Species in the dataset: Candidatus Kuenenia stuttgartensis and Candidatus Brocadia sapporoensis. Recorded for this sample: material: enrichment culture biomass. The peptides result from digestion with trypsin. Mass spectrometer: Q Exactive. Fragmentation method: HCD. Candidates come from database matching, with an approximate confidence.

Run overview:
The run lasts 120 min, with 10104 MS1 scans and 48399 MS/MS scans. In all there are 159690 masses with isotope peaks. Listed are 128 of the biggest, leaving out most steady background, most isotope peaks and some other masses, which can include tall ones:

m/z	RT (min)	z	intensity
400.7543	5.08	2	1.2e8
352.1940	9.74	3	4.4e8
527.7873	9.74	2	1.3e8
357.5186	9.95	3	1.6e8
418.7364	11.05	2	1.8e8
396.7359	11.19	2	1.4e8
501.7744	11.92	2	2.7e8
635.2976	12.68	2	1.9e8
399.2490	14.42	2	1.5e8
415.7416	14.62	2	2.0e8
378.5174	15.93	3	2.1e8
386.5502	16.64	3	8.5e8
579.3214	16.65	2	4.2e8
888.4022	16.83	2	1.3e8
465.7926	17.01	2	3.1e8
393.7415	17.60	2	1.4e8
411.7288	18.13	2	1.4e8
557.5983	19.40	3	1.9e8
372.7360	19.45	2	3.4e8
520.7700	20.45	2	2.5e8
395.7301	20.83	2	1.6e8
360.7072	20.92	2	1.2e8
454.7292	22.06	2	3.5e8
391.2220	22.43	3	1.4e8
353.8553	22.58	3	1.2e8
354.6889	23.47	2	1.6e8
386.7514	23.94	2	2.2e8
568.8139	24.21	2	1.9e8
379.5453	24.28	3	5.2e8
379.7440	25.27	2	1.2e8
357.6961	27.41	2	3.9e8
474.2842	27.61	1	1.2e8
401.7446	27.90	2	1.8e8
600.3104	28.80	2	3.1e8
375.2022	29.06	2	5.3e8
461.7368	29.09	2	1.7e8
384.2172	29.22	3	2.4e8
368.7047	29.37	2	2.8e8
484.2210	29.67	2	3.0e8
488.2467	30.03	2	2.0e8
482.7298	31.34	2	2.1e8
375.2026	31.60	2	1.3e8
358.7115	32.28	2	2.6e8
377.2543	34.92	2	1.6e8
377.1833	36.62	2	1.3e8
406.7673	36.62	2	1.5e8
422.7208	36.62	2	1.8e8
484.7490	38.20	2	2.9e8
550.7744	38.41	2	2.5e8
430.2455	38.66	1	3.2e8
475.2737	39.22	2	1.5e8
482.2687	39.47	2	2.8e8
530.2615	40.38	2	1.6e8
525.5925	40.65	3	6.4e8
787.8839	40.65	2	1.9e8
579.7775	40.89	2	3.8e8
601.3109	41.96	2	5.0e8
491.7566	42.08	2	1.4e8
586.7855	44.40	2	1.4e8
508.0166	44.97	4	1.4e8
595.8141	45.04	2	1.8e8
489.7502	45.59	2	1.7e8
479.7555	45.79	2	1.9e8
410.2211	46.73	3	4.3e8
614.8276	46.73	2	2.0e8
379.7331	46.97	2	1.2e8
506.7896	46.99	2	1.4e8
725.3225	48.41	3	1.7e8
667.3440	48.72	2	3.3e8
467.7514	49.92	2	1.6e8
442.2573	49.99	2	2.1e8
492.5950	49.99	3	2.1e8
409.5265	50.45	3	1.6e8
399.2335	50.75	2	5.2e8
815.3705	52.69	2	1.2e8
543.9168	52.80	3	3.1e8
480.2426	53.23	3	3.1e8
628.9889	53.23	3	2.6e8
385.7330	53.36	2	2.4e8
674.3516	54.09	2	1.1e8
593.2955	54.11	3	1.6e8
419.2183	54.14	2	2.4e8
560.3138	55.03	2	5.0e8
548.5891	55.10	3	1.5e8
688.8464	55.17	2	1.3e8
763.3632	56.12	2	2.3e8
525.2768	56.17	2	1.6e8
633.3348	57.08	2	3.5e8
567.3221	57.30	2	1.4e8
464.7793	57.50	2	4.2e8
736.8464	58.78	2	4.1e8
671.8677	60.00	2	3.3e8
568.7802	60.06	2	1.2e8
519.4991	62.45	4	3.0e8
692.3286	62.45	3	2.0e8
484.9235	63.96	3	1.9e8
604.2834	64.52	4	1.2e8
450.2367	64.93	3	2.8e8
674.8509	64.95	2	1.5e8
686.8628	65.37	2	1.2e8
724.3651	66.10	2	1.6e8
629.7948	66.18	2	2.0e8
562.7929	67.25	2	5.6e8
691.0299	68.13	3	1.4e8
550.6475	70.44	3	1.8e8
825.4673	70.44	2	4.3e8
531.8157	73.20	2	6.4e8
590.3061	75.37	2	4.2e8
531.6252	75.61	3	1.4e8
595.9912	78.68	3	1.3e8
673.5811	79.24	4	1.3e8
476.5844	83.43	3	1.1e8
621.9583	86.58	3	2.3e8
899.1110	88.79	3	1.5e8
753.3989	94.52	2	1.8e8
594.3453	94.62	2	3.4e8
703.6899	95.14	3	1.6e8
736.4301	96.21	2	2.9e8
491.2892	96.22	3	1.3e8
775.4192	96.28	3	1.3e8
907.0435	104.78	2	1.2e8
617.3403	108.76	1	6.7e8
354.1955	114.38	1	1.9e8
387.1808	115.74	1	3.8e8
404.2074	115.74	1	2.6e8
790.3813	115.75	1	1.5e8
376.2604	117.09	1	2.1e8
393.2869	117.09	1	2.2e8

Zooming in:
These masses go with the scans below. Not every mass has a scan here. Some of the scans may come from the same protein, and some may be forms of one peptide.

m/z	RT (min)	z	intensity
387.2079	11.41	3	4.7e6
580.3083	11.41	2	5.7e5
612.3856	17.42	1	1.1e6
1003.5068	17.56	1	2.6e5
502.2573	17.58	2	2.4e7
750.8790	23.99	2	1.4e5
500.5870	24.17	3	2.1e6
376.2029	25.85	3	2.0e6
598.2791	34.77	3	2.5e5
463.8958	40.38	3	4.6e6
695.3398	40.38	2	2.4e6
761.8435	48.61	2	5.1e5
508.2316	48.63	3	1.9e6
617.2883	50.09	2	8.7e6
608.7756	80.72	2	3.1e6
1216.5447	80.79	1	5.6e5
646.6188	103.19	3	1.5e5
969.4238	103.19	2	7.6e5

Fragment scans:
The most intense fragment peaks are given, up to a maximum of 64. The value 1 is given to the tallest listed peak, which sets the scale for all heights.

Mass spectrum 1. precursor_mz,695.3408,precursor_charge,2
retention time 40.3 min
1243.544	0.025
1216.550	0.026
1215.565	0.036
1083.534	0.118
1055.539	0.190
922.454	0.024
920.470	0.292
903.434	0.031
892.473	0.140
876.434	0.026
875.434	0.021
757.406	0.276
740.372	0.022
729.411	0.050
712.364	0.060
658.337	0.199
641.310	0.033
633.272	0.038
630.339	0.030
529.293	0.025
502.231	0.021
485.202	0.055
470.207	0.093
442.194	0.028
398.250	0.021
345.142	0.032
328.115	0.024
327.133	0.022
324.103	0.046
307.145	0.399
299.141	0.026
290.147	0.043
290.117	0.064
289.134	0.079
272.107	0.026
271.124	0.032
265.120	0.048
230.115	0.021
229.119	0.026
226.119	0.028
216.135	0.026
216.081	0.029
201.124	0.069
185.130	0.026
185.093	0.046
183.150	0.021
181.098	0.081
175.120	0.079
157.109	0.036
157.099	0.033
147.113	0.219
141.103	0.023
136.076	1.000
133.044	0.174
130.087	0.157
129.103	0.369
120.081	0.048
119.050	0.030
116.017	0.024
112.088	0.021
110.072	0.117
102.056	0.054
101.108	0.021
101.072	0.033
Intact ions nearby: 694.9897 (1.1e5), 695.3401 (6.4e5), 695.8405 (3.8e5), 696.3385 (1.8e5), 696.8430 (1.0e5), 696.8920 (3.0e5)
Top hit: RQIMEVYYC[Carbamidomethyl]K [secure]
Fragment annotation: 101.07 imm Q | 101.11 imm K | 102.06 imm E | 112.09 imm R-NH3 | 129.10 y1-H2O+ | 130.09 y1-NH3+ | 133.04 imm C(cam) | 136.08 imm Y | 147.11 y1+ | 201.12 internal-EV-CO | 229.12 internal-EV | 289.13 y2-H2O+ | 290.12 y2-NH3+ | 299.14 internal-YY-CO | 307.15 y2+ | 324.10 internal-YC[Carbamidomethyl] | 327.13 internal-YY | 398.25 b3+ | 470.21 y3+ | 529.29 b4+ | 630.34 a5+ | 633.27 y4+ | 641.31 b5-NH3+ | 658.34 b5+ | 729.41 a6+ | 740.37 b6-NH3+ | 757.41 b6+ | 892.47 a7+ | 903.43 b7-NH3+ | 920.47 b7+ | 1055.54 a8+ | 1083.53 b8+ | 1215.57 y9-H2O+ | 1216.55 y9-NH3+

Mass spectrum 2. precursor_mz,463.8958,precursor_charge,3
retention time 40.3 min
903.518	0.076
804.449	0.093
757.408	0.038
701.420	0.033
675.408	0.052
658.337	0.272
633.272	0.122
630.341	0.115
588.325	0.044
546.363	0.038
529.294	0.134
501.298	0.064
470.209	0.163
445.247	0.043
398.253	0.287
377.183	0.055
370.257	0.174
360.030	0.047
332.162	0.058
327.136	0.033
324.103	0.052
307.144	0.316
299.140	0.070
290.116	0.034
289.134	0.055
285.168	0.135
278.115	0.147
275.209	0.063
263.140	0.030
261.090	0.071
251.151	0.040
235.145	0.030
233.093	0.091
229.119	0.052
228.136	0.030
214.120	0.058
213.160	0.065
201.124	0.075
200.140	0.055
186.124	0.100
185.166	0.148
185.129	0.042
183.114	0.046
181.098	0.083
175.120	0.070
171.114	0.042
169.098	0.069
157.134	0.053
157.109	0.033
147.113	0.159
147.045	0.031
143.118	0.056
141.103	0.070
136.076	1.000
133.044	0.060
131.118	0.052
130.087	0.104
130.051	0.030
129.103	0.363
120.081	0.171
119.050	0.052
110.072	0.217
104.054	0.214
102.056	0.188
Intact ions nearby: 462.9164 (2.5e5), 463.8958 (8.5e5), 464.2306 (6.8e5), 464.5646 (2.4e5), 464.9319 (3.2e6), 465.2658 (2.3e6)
Same neutral mass as scan 1, at another charge and at about the same time. The peaks in common include scan 1's b3+, b4+, b5+, b6+, y1+, y2+, y3+ and y4+.
Top hit: RQIMEVYYC[Carbamidomethyl]K [secure]
Fragment annotation: 102.06 imm E | 104.05 imm M | 129.10 y1-H2O+ | 130.09 y1-NH3+ | 133.04 imm C(cam) | 136.08 imm Y | 147.11 y1+ | 201.12 internal-EV-CO | 229.12 internal-EV | 235.15 internal-VY-CO | 261.09 internal-ME | 263.14 internal-VY | 285.17 b2+ | 289.13 y2-H2O+ | 290.12 y2-NH3+ | 299.14 internal-YY-CO | 307.14 y2+ | 324.10 internal-YC[Carbamidomethyl] | 327.14 internal-YY | 370.26 a3+ | 398.25 b3+ | 470.21 y3+ | 501.30 a4+ | 529.29 b4+ | 630.34 a5+ | 633.27 y4+ | 658.34 b5+ | 757.41 b6+

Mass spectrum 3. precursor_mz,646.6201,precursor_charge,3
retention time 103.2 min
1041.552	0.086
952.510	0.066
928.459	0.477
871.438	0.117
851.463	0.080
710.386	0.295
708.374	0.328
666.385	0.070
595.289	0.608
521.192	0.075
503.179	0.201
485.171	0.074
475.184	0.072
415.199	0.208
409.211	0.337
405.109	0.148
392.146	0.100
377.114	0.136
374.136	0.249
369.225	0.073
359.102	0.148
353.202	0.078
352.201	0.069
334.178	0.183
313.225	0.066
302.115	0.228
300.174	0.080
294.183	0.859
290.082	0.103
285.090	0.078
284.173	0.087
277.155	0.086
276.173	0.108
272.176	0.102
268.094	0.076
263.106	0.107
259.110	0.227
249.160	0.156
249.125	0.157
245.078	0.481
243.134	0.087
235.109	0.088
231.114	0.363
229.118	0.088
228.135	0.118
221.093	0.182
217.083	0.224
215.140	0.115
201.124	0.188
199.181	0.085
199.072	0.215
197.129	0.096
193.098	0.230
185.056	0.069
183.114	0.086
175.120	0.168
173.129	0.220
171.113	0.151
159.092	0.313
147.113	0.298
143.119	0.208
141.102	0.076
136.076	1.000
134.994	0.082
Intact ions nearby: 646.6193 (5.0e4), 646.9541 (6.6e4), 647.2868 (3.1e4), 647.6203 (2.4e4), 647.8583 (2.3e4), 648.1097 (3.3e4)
Top hit: EFDEC[Carbamidomethyl]SEIGYIWDFK [probable]
Fragment annotation: 136.08 imm Y | 143.12 internal-IG-CO | 147.11 y1+ | 159.09 imm W | 171.11 internal-IG | 193.10 internal-GY-CO | 199.07 internal-SE-H2O | 215.14 internal-EI-CO | 217.08 internal-SE | 221.09 internal-GY | 235.11 internal-FD-CO | 243.13 internal-EI | 245.08 internal-DE | 249.13 a2+ | 259.11 b2-H2O+ | 263.11 internal-FD | 272.18 internal-IW-CO | 276.17 y2-H2O+ | 277.16 y2-NH3+ | 290.08 internal-EC[Carbamidomethyl] | 294.18 y2+ | 300.17 internal-IW | 302.12 internal-WD | 334.18 internal-IGY | 359.10 internal-EC[Carbamidomethyl]S-H2O | 374.14 b3-H2O+ | 377.11 internal-EC[Carbamidomethyl]S | 392.15 b3+ | 405.11 internal-DEC[Carbamidomethyl] | 409.21 y3+ | 415.20 internal-IWD | 503.18 b4-H2O+ | 521.19 b4+ | 595.29 y4+ | 708.37 y5+ | 871.44 y6+ | 928.46 y7+ | 1041.55 y8+

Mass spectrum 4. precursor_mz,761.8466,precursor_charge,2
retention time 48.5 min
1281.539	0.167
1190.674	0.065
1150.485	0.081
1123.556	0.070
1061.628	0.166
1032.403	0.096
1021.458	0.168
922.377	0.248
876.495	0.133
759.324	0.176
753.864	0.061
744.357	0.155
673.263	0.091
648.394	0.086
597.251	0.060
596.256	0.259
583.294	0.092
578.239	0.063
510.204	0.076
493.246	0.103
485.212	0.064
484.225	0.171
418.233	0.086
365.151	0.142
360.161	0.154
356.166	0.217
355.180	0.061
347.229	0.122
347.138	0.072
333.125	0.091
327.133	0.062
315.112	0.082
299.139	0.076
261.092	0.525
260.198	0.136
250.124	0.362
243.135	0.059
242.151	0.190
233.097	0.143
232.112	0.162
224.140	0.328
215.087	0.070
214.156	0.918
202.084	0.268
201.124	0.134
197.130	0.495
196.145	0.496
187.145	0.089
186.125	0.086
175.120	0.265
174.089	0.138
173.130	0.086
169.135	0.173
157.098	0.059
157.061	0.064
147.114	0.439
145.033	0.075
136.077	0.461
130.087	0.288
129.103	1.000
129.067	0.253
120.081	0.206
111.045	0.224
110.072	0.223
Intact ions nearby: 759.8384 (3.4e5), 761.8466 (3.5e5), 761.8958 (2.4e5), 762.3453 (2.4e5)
Top hit: QIMEVYYCKDCK [secure]
Fragment annotation: 129.10 y1-H2O+ | 130.09 y1-NH3+ | 136.08 imm Y | 147.11 y1+ | 214.16 a2+ | 224.14 b2-H2O+ | 232.11 y2-H2O+ | 233.10 y2-NH3+ | 242.15 b2+ | 250.12 y2+ | 261.09 internal-ME | 347.14 y3-H2O+ | 355.18 b3-H2O+ | 356.17 b3-NH3+ | 360.16 internal-MEV | 365.15 y3+ | 484.23 b4-H2O+ | 485.21 b4-NH3+ | 493.25 y4+ | 510.20 internal-YCKD | 583.29 b5-H2O+ | 596.26 y5+ | 759.32 y6+ | 922.38 y7+ | 1021.46 y8+ | 1281.54 y10+

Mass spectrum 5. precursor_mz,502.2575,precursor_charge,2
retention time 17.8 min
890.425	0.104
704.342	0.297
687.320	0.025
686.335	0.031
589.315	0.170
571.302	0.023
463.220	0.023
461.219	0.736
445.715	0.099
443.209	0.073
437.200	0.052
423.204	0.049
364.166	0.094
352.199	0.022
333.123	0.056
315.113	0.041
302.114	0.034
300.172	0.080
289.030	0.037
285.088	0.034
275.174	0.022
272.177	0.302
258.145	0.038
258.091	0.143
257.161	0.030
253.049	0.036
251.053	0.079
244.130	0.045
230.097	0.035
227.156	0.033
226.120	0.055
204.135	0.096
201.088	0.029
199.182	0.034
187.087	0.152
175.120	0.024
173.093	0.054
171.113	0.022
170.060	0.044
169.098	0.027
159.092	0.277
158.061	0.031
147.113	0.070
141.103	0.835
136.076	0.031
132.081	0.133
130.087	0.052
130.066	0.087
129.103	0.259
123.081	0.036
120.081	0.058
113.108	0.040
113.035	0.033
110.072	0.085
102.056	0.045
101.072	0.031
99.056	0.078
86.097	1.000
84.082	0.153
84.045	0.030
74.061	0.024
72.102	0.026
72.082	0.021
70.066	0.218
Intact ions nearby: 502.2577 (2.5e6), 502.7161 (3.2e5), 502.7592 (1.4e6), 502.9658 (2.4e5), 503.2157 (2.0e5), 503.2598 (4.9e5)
Top hit: LWDKPC[Carbamidomethyl]GK [secure]
Fragment annotation: 70.07 imm P | 84.08 imm K-NH3 | 86.10 imm L/I | 129.10 y1-H2O+ | 130.09 y1-NH3+ | 147.11 y1+ | 159.09 imm W | 204.14 y2+ | 230.10 internal-PC[Carbamidomethyl]-CO | 244.13 internal-DK | 258.09 internal-PC[Carbamidomethyl] | 272.18 a2+ | 300.17 b2+ | 302.11 internal-WD | 315.11 internal-PC[Carbamidomethyl]G | 364.17 y3+ | 437.20 y7-NH3++ | 443.21 y4-H2O+ | 445.72 y7++ | 461.22 y4+ | 589.32 y5+ | 686.34 y6-H2O+ | 687.32 y6-NH3+ | 704.34 y6+ | 890.43 y7+

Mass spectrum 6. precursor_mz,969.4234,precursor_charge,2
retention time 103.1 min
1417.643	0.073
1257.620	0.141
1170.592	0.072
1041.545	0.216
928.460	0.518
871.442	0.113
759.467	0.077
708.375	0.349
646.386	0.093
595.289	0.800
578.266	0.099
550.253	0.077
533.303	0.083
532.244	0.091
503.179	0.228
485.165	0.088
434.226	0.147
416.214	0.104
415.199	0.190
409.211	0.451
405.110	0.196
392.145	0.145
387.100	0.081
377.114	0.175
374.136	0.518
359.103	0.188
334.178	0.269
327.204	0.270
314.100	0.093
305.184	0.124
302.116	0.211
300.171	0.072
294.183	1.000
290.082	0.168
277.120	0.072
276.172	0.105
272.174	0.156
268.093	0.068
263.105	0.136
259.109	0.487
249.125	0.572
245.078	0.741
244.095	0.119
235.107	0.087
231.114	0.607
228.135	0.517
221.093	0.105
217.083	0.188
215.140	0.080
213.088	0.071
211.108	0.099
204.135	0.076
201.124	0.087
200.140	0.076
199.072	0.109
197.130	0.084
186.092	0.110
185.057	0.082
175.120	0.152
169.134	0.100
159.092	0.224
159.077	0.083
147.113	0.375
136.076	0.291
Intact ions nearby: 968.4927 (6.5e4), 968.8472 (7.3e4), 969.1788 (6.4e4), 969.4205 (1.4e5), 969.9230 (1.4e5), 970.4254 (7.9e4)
The same neutral mass as scan 3, in a different charge state and at about the same time. Recurring here: scan 3's y1+, y2+, y3+, y4+, y5+, y6+, y7+ and y8+.
Top hit: EFDEC[Carbamidomethyl]SEIGYIWDFK [secure]
Fragment annotation: 136.08 imm Y | 147.11 y1+ | 159.09 imm W | 199.07 internal-SE-H2O | 217.08 internal-SE | 221.09 internal-GY | 235.11 internal-FD-CO | 245.08 internal-DE | 249.13 a2+ | 259.11 b2-H2O+ | 263.11 internal-FD | 276.17 y2-H2O+ | 277.12 b2+ | 290.08 internal-EC[Carbamidomethyl] | 294.18 y2+ | 300.17 internal-IW | 302.12 internal-WD | 334.18 internal-IGY | 359.10 internal-EC[Carbamidomethyl]S-H2O | 374.14 b3-H2O+ | 377.11 internal-EC[Carbamidomethyl]S | 387.10 internal-DEC[Carbamidomethyl]-H2O | 392.15 b3+ | 405.11 internal-DEC[Carbamidomethyl] | 409.21 y3+ | 415.20 internal-IWD | 503.18 b4-H2O+ | 578.27 y4-NH3+ | 595.29 y4+ | 708.38 y5+ | 871.44 y6+ | 928.46 y7+ | 1041.55 y8+ | 1170.59 y9+ | 1257.62 y10+ | 1417.64 y11+

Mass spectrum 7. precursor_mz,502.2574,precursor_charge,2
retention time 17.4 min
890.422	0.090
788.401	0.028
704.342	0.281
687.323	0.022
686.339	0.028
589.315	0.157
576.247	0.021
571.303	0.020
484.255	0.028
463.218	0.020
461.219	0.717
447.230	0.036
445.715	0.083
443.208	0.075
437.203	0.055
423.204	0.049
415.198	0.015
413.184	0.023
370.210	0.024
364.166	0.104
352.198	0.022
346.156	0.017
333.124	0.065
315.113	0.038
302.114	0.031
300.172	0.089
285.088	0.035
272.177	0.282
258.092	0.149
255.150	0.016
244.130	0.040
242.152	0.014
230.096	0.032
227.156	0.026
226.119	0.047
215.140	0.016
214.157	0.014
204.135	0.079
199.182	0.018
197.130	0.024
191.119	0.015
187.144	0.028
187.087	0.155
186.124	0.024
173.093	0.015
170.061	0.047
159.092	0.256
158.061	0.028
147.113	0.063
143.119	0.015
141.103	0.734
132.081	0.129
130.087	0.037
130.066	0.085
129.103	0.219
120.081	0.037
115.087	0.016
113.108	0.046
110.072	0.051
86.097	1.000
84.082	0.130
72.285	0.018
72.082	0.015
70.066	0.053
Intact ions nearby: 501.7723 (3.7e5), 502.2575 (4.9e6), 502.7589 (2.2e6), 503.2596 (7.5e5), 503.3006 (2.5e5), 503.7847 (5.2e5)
The same precursor as scan 5 and at about the same time. Recurring here: scan 5's y1+, y2+, y3+, y4+, y5+, y6+, y7+ and y7++.
Top hit: LWDKPC[Carbamidomethyl]GK [secure]
Fragment annotation: 70.07 imm P | 84.08 imm K-NH3 | 86.10 imm L/I | 129.10 y1-H2O+ | 130.09 y1-NH3+ | 147.11 y1+ | 159.09 imm W | 186.12 y2-H2O+ | 204.14 y2+ | 230.10 internal-PC[Carbamidomethyl]-CO | 244.13 internal-DK | 258.09 internal-PC[Carbamidomethyl] | 272.18 a2+ | 300.17 b2+ | 302.11 internal-WD | 315.11 internal-PC[Carbamidomethyl]G | 346.16 y3-H2O+ | 364.17 y3+ | 415.20 b3+ | 437.20 y7-NH3++ | 443.21 y4-H2O+ | 445.72 y7++ | 461.22 y4+ | 589.32 y5+ | 704.34 y6+ | 890.42 y7+

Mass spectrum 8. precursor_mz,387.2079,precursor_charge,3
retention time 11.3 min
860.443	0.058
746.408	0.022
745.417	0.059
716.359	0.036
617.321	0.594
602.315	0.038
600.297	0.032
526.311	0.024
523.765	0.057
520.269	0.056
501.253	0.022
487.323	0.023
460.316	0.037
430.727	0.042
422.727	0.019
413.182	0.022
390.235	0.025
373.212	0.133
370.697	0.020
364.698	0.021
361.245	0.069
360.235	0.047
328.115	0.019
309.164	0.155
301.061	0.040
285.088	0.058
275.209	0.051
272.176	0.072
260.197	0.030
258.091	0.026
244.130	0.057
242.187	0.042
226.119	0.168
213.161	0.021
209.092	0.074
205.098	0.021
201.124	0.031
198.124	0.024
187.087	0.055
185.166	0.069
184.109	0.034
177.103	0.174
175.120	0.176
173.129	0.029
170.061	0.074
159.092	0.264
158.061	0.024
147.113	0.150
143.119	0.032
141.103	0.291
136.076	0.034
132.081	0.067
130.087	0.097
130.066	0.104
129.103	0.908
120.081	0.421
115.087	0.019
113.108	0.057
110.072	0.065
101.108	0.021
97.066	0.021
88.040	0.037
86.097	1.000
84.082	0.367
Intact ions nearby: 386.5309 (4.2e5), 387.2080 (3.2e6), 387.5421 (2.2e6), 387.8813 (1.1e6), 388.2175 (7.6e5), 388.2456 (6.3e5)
Relative to scan 5, this peptide measures about 156.10 Da heavier. Shifted by that mass: that scan's y2+ to 360.24 (y3+ here), y3+ to 520.27 (y4+ here), y4+ to 617.32 (y5+ here), y5+ to 745.42 (y6+ here), y6+ to 860.44 (y7+ here).
Top hit: LWDKPC[Carbamidomethyl]GKR [secure]
Fragment annotation: 84.08 imm K-NH3 | 86.10 imm L/I | 88.04 imm D | 101.11 imm K | 159.09 imm W | 175.12 y1+ | 272.18 a2+ | 309.16 y5++ | 360.24 y3+ | 364.70 y6-NH3++ | 373.21 y6++ | 430.73 y7++ | 520.27 y4+ | 523.77 y8++ | 600.30 y5-NH3+ | 617.32 y5+ | 745.42 y6+ | 860.44 y7+

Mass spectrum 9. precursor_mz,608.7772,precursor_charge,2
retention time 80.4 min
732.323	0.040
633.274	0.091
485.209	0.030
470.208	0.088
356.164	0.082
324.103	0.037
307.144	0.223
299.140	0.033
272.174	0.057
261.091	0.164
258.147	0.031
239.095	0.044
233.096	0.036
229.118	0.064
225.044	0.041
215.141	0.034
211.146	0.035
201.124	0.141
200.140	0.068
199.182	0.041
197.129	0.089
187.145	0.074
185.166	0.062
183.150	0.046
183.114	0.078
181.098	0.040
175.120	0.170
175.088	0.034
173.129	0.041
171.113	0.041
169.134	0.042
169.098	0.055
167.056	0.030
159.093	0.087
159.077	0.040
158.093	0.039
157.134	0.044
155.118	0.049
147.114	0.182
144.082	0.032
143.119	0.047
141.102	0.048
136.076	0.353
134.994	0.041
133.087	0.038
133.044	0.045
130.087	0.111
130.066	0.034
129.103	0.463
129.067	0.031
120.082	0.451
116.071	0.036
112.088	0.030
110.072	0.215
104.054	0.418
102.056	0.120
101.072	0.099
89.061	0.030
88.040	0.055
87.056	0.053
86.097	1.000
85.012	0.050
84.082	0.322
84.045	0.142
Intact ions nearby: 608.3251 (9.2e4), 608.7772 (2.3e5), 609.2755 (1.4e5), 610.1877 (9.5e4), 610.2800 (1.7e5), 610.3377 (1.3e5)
Compared with scan 2, the neutral mass is about 173.13 Da lighter. Shared peaks include that scan's y1+, y2+, y3+ and y4+. Shifted by that mass: that scan's b4+ to 356.16 (b3+ here), b5+ to 485.21 (b4+ here).
Top hit: [Gln->pyro-Glu]-QIMEVYYC[Carbamidomethyl]K [secure]
Fragment annotation: 84.05 a1+ | 84.08 imm K-NH3 | 86.10 imm L/I | 101.07 imm Q | 102.06 imm E | 104.05 imm M | 129.10 y1-H2O+ | 130.09 y1-NH3+ | 133.04 imm C(cam) | 136.08 imm Y | 147.11 y1+ | 197.13 a2+ | 201.12 internal-EV-CO | 229.12 internal-EV | 233.10 internal-ME-CO | 261.09 internal-ME | 307.14 y2+ | 324.10 internal-YC[Carbamidomethyl] | 356.16 b3+ | 470.21 y3+ | 485.21 b4+ | 633.27 y4+

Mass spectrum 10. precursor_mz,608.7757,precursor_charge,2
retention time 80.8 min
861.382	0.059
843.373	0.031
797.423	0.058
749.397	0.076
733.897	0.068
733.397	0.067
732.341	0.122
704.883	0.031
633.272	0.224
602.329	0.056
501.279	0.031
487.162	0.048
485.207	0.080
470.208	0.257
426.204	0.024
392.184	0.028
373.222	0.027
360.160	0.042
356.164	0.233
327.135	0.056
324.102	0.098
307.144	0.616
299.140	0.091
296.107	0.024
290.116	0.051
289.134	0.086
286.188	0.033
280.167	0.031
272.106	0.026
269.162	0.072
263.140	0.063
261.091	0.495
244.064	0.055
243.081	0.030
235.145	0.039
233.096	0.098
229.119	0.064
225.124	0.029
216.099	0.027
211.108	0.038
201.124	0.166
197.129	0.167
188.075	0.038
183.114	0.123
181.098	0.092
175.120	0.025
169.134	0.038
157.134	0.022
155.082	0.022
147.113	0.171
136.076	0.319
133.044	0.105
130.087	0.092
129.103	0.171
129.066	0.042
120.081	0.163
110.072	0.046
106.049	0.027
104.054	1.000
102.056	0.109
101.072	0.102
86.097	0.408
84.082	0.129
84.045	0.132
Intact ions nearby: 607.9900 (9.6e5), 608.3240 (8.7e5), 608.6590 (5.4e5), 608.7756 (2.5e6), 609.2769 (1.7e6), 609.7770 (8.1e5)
Same precursor as scan 9 and at about the same time. The peaks in common include scan 9's b3+, b4+, y1+, y2+, y3+ and y4+.
Top hit: [Gln->pyro-Glu]-QIMEVYYC[Carbamidomethyl]K [secure]
Fragment annotation: 84.05 a1+ | 84.08 imm K-NH3 | 86.10 imm L/I | 101.07 imm Q | 102.06 imm E | 104.05 imm M | 129.10 y1-H2O+ | 130.09 y1-NH3+ | 133.04 imm C(cam) | 136.08 imm Y | 147.11 y1+ | 197.13 a2+ | 201.12 internal-EV-CO | 211.11 internal-EV-H2O | 225.12 b2+ | 229.12 internal-EV | 233.10 internal-ME-CO | 235.15 internal-VY-CO | 243.08 internal-ME-H2O | 261.09 internal-ME | 263.14 internal-VY | 289.13 y2-H2O+ | 290.12 y2-NH3+ | 296.11 internal-YC[Carbamidomethyl]-CO | 299.14 internal-YY-CO | 307.14 y2+ | 324.10 internal-YC[Carbamidomethyl] | 327.14 internal-YY | 356.16 b3+ | 360.16 internal-MEV | 392.18 internal-EVY | 426.20 internal-VYY | 470.21 y3+ | 485.21 b4+ | 487.16 internal-YYC[Carbamidomethyl] | 633.27 y4+ | 732.34 y5+ | 843.37 y6-H2O+ | 861.38 y6+

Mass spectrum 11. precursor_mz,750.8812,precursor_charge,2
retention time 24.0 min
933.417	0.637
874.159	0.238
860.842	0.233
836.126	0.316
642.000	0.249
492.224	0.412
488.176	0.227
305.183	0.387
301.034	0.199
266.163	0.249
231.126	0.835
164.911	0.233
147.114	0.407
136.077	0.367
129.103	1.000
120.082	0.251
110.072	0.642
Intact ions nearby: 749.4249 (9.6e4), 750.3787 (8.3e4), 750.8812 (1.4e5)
Top hit: KHTSLPSAWGC[Carbamidomethyl]QK via the M+1 peak [probable]
Fragment annotation: 110.07 imm H | 129.10 y1-H2O+ | 147.11 y1+ | 266.16 b2+ | 492.22 y4+ | 933.42 y8+

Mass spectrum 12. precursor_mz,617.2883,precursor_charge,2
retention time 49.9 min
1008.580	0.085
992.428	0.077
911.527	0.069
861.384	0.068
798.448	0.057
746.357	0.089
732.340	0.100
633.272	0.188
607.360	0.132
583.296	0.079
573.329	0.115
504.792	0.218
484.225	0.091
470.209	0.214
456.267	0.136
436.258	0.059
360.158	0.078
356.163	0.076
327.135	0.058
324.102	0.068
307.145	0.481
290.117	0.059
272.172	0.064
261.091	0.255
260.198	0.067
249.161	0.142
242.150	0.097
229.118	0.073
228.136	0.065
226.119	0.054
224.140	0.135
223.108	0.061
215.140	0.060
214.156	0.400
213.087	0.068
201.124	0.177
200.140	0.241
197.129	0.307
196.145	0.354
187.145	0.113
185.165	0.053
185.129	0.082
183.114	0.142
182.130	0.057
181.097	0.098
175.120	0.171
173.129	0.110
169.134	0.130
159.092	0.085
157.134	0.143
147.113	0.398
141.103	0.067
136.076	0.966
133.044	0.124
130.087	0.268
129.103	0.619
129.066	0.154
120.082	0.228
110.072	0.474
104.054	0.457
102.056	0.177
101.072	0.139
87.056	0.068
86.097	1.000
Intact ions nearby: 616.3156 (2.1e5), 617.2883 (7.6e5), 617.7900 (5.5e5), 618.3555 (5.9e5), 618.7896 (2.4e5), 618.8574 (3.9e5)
Against scan 9, this peptide measures about 17.02 Da heavier. Recurring here: scan 9's y1+, y2+, y3+ and y4+.
Top hit: QIMEVYYC[Carbamidomethyl]K [secure]
Fragment annotation: 86.10 imm L/I | 101.07 a1+ | 102.06 imm E | 104.05 imm M | 129.10 y1-H2O+ | 130.09 y1-NH3+ | 133.04 imm C(cam) | 136.08 imm Y | 147.11 y1+ | 201.12 internal-EV-CO | 214.16 a2+ | 224.14 b2-H2O+ | 229.12 internal-EV | 242.15 b2+ | 261.09 internal-ME | 290.12 y2-NH3+ | 307.15 y2+ | 324.10 internal-YC[Carbamidomethyl] | 327.14 internal-YY | 356.16 b3-NH3+ | 360.16 internal-MEV | 470.21 y3+ | 484.23 b4-H2O+ | 583.30 b5-H2O+ | 633.27 y4+ | 732.34 y5+ | 746.36 b6-H2O+ | 861.38 y6+ | 992.43 y7+

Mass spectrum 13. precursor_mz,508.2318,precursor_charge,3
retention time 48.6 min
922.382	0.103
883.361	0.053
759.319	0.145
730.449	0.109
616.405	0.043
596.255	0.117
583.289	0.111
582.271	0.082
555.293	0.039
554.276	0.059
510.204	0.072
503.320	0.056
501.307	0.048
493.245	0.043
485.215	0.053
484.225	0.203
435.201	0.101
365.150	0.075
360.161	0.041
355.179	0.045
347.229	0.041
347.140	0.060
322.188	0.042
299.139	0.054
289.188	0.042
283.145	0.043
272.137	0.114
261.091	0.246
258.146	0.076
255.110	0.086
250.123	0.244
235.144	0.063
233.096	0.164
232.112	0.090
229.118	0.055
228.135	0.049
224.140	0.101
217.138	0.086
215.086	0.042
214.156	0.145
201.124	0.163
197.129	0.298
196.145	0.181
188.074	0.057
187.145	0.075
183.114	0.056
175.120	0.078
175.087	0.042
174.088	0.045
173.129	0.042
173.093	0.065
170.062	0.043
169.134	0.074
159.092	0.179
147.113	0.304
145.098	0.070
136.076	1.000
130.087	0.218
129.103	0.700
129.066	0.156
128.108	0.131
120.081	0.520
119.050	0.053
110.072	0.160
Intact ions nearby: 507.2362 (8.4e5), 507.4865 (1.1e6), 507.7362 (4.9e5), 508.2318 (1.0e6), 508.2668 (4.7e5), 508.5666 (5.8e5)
Same neutral mass as scan 4, in a different charge state and at about the same time. Shared peaks include that scan's y1+, y2+, y3+, y4+, y5+, y6+ and y7+.
Top hit: QIMEVYYCKDCK [secure]
Fragment annotation: 129.10 y1-H2O+ | 130.09 y1-NH3+ | 136.08 imm Y | 147.11 y1+ | 214.16 a2+ | 224.14 b2-H2O+ | 232.11 y2-H2O+ | 233.10 y2-NH3+ | 250.12 y2+ | 347.14 y3-H2O+ | 355.18 b3-H2O+ | 360.16 internal-MEV | 365.15 y3+ | 484.23 b4-H2O+ | 493.25 y4+ | 510.20 internal-YCKD | 583.29 b5-H2O+ | 596.26 y5+ | 759.32 y6+ | 922.38 y7+

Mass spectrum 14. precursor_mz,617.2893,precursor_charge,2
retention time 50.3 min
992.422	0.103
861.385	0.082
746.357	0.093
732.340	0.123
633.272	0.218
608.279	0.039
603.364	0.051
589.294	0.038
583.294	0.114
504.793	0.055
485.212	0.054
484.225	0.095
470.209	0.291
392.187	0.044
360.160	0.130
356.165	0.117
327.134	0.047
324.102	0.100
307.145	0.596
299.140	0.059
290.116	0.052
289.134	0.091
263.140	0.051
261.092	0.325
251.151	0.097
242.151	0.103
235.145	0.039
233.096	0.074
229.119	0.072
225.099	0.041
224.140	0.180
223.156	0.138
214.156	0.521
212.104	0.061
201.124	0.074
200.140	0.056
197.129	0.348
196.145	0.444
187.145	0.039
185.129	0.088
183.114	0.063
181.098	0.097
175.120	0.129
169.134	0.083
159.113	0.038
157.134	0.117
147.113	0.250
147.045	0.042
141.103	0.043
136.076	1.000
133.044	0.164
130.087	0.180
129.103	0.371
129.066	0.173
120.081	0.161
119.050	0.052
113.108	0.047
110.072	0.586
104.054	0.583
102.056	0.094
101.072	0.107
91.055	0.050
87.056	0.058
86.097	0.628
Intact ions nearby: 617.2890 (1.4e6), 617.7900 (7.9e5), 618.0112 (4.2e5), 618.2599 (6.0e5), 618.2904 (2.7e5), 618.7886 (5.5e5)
Same precursor as scan 12 and at about the same time. The peaks in common include scan 12's b2+, y1+, y2+, y3+, y4+, y5+, y6+ and y7+.
Top hit: QIMEVYYC[Carbamidomethyl]K [secure]
Fragment annotation: 86.10 imm L/I | 101.07 a1+ | 102.06 imm E | 104.05 imm M | 129.10 y1-H2O+ | 130.09 y1-NH3+ | 133.04 imm C(cam) | 136.08 imm Y | 147.11 y1+ | 201.12 internal-EV-CO | 214.16 a2+ | 224.14 b2-H2O+ | 229.12 internal-EV | 233.10 internal-ME-CO | 235.15 internal-VY-CO | 242.15 b2+ | 261.09 internal-ME | 263.14 internal-VY | 289.13 y2-H2O+ | 290.12 y2-NH3+ | 299.14 internal-YY-CO | 307.15 y2+ | 324.10 internal-YC[Carbamidomethyl] | 327.13 internal-YY | 356.17 b3-NH3+ | 360.16 internal-MEV | 470.21 y3+ | 484.23 b4-H2O+ | 485.21 b4-NH3+ | 583.29 b5-H2O+ | 608.28 p-H2O++ | 633.27 y4+ | 732.34 y5+ | 746.36 b6-H2O+ | 861.39 y6+ | 992.42 y7+

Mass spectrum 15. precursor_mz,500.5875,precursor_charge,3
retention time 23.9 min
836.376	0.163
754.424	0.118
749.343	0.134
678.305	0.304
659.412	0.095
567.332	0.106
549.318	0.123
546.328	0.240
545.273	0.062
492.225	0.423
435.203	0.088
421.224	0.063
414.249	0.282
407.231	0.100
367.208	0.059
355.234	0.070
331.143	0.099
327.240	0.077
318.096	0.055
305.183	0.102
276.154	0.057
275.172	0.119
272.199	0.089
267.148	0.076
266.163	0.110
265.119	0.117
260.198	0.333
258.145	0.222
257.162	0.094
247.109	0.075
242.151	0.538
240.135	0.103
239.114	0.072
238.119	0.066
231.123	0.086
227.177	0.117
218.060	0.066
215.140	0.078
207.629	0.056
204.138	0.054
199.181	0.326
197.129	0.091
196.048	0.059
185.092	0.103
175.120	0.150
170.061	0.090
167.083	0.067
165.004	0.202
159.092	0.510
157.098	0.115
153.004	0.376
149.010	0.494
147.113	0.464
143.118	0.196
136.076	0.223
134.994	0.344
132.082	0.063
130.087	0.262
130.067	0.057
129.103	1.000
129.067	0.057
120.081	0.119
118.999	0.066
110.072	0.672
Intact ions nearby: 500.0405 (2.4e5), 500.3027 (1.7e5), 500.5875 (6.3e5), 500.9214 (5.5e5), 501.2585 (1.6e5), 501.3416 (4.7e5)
Top hit: KHTSLPSAWGC[Carbamidomethyl]QK [secure]
Fragment annotation: 110.07 imm H | 129.10 y1-H2O+ | 130.09 y1-NH3+ | 147.11 y1+ | 159.09 imm W | 257.16 y2-H2O+ | 258.15 y2-NH3+ | 266.16 b2+ | 275.17 y2+ | 331.14 y5-NH3++ | 367.21 b3+ | 435.20 y3+ | 492.23 y4+ | 549.32 b5-H2O+ | 567.33 b5+ | 678.31 y5+ | 749.34 y6+ | 836.38 y7+

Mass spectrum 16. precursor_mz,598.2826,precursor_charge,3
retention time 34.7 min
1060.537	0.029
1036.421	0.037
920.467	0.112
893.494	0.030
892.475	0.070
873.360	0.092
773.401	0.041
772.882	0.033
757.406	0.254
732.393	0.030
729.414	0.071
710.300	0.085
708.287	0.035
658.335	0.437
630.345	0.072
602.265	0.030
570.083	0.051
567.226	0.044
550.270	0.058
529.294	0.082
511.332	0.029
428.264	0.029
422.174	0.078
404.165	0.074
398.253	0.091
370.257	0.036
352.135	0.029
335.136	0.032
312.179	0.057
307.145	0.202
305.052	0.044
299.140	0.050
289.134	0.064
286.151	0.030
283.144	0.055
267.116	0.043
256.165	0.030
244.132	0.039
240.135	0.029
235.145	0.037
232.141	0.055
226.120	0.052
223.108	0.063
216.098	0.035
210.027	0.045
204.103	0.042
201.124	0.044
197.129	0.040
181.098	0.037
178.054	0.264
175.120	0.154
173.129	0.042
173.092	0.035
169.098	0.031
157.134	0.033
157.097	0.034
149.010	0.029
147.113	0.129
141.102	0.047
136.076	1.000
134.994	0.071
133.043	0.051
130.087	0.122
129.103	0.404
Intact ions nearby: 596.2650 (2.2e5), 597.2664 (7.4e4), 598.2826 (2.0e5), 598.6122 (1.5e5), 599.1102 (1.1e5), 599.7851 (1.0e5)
Against scan 1, the neutral mass is about 403.16 Da heavier. The peaks in common include scan 1's b3+, b4+, b5+, b6+, b7+, y1+ and y2+. Shifted by that mass: that scan's y3+ to 873.36 (y6+ here), y4+ to 1036.42 (y7+ here).
Top hit: RQIMEVYYC[Carbamidomethyl]KDC[Carbamidomethyl]K [secure]
Fragment annotation: 129.10 y1-H2O+ | 130.09 y1-NH3+ | 133.04 imm C(cam) | 136.08 imm Y | 147.11 y1+ | 244.13 internal-KD | 289.13 y2-H2O+ | 307.15 y2+ | 370.26 a3+ | 398.25 b3+ | 404.17 y3-H2O+ | 422.17 y3+ | 529.29 b4+ | 550.27 y4+ | 567.23 internal-YC[Carbamidomethyl]KD | 630.35 a5+ | 658.34 b5+ | 710.30 y5+ | 729.41 a6+ | 757.41 b6+ | 873.36 y6+ | 892.48 a7+ | 920.47 b7+ | 1036.42 y7+

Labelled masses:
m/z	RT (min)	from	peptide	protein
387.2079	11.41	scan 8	LWDKPC[Carbamidomethyl]GKR	Uncharacterized protein (Q1Q0T5)
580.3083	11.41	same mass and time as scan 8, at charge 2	LWDKPC[Carbamidomethyl]GKR	Uncharacterized protein (Q1Q0T5)
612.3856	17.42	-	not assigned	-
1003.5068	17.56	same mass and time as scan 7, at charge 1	LWDKPC[Carbamidomethyl]GK	Uncharacterized protein (Q1Q0T5)
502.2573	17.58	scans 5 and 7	LWDKPC[Carbamidomethyl]GK	Uncharacterized protein (Q1Q0T5)
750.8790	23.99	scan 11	KHTSLPSAWGC[Carbamidomethyl]QK via the M+1 peak	Uncharacterized protein (Q1Q0T5)
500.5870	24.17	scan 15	KHTSLPSAWGC[Carbamidomethyl]QK	Uncharacterized protein (Q1Q0T5)
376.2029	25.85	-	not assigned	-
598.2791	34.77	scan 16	RQIMEVYYC[Carbamidomethyl]KDC[Carbamidomethyl]K	Uncharacterized protein (Q1Q0T5)
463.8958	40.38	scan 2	RQIMEVYYC[Carbamidomethyl]K	Uncharacterized protein (Q1Q0T5)
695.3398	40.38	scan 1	RQIMEVYYC[Carbamidomethyl]K	Uncharacterized protein (Q1Q0T5)
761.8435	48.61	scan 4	QIMEVYYCKDCK	Uncharacterized protein (Q1Q0T5)
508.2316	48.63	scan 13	QIMEVYYCKDCK	Uncharacterized protein (Q1Q0T5)
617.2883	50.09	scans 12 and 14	QIMEVYYC[Carbamidomethyl]K	Uncharacterized protein (Q1Q0T5)
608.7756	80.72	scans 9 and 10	[Gln->pyro-Glu]-QIMEVYYC[Carbamidomethyl]K	Uncharacterized protein (Q1Q0T5)
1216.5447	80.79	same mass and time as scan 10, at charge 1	[Gln->pyro-Glu]-QIMEVYYC[Carbamidomethyl]K	Uncharacterized protein (Q1Q0T5)
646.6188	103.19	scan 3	EFDEC[Carbamidomethyl]SEIGYIWDFK	Uncharacterized protein (Q1Q0T5)
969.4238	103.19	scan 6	EFDEC[Carbamidomethyl]SEIGYIWDFK	Uncharacterized protein (Q1Q0T5)

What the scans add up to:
- Scans 1, 2, 3, 4, 5, 6, 7, 8, 9, 10, 11, 12, 13, 14, 15 and 16: 8 peptides of Uncharacterized protein (KsCSTR_28180, Q1Q0T5, Kuenenia stuttgartiensis). These scans cover residues 25-45, 49-63 and 72-84 of its 181 residues.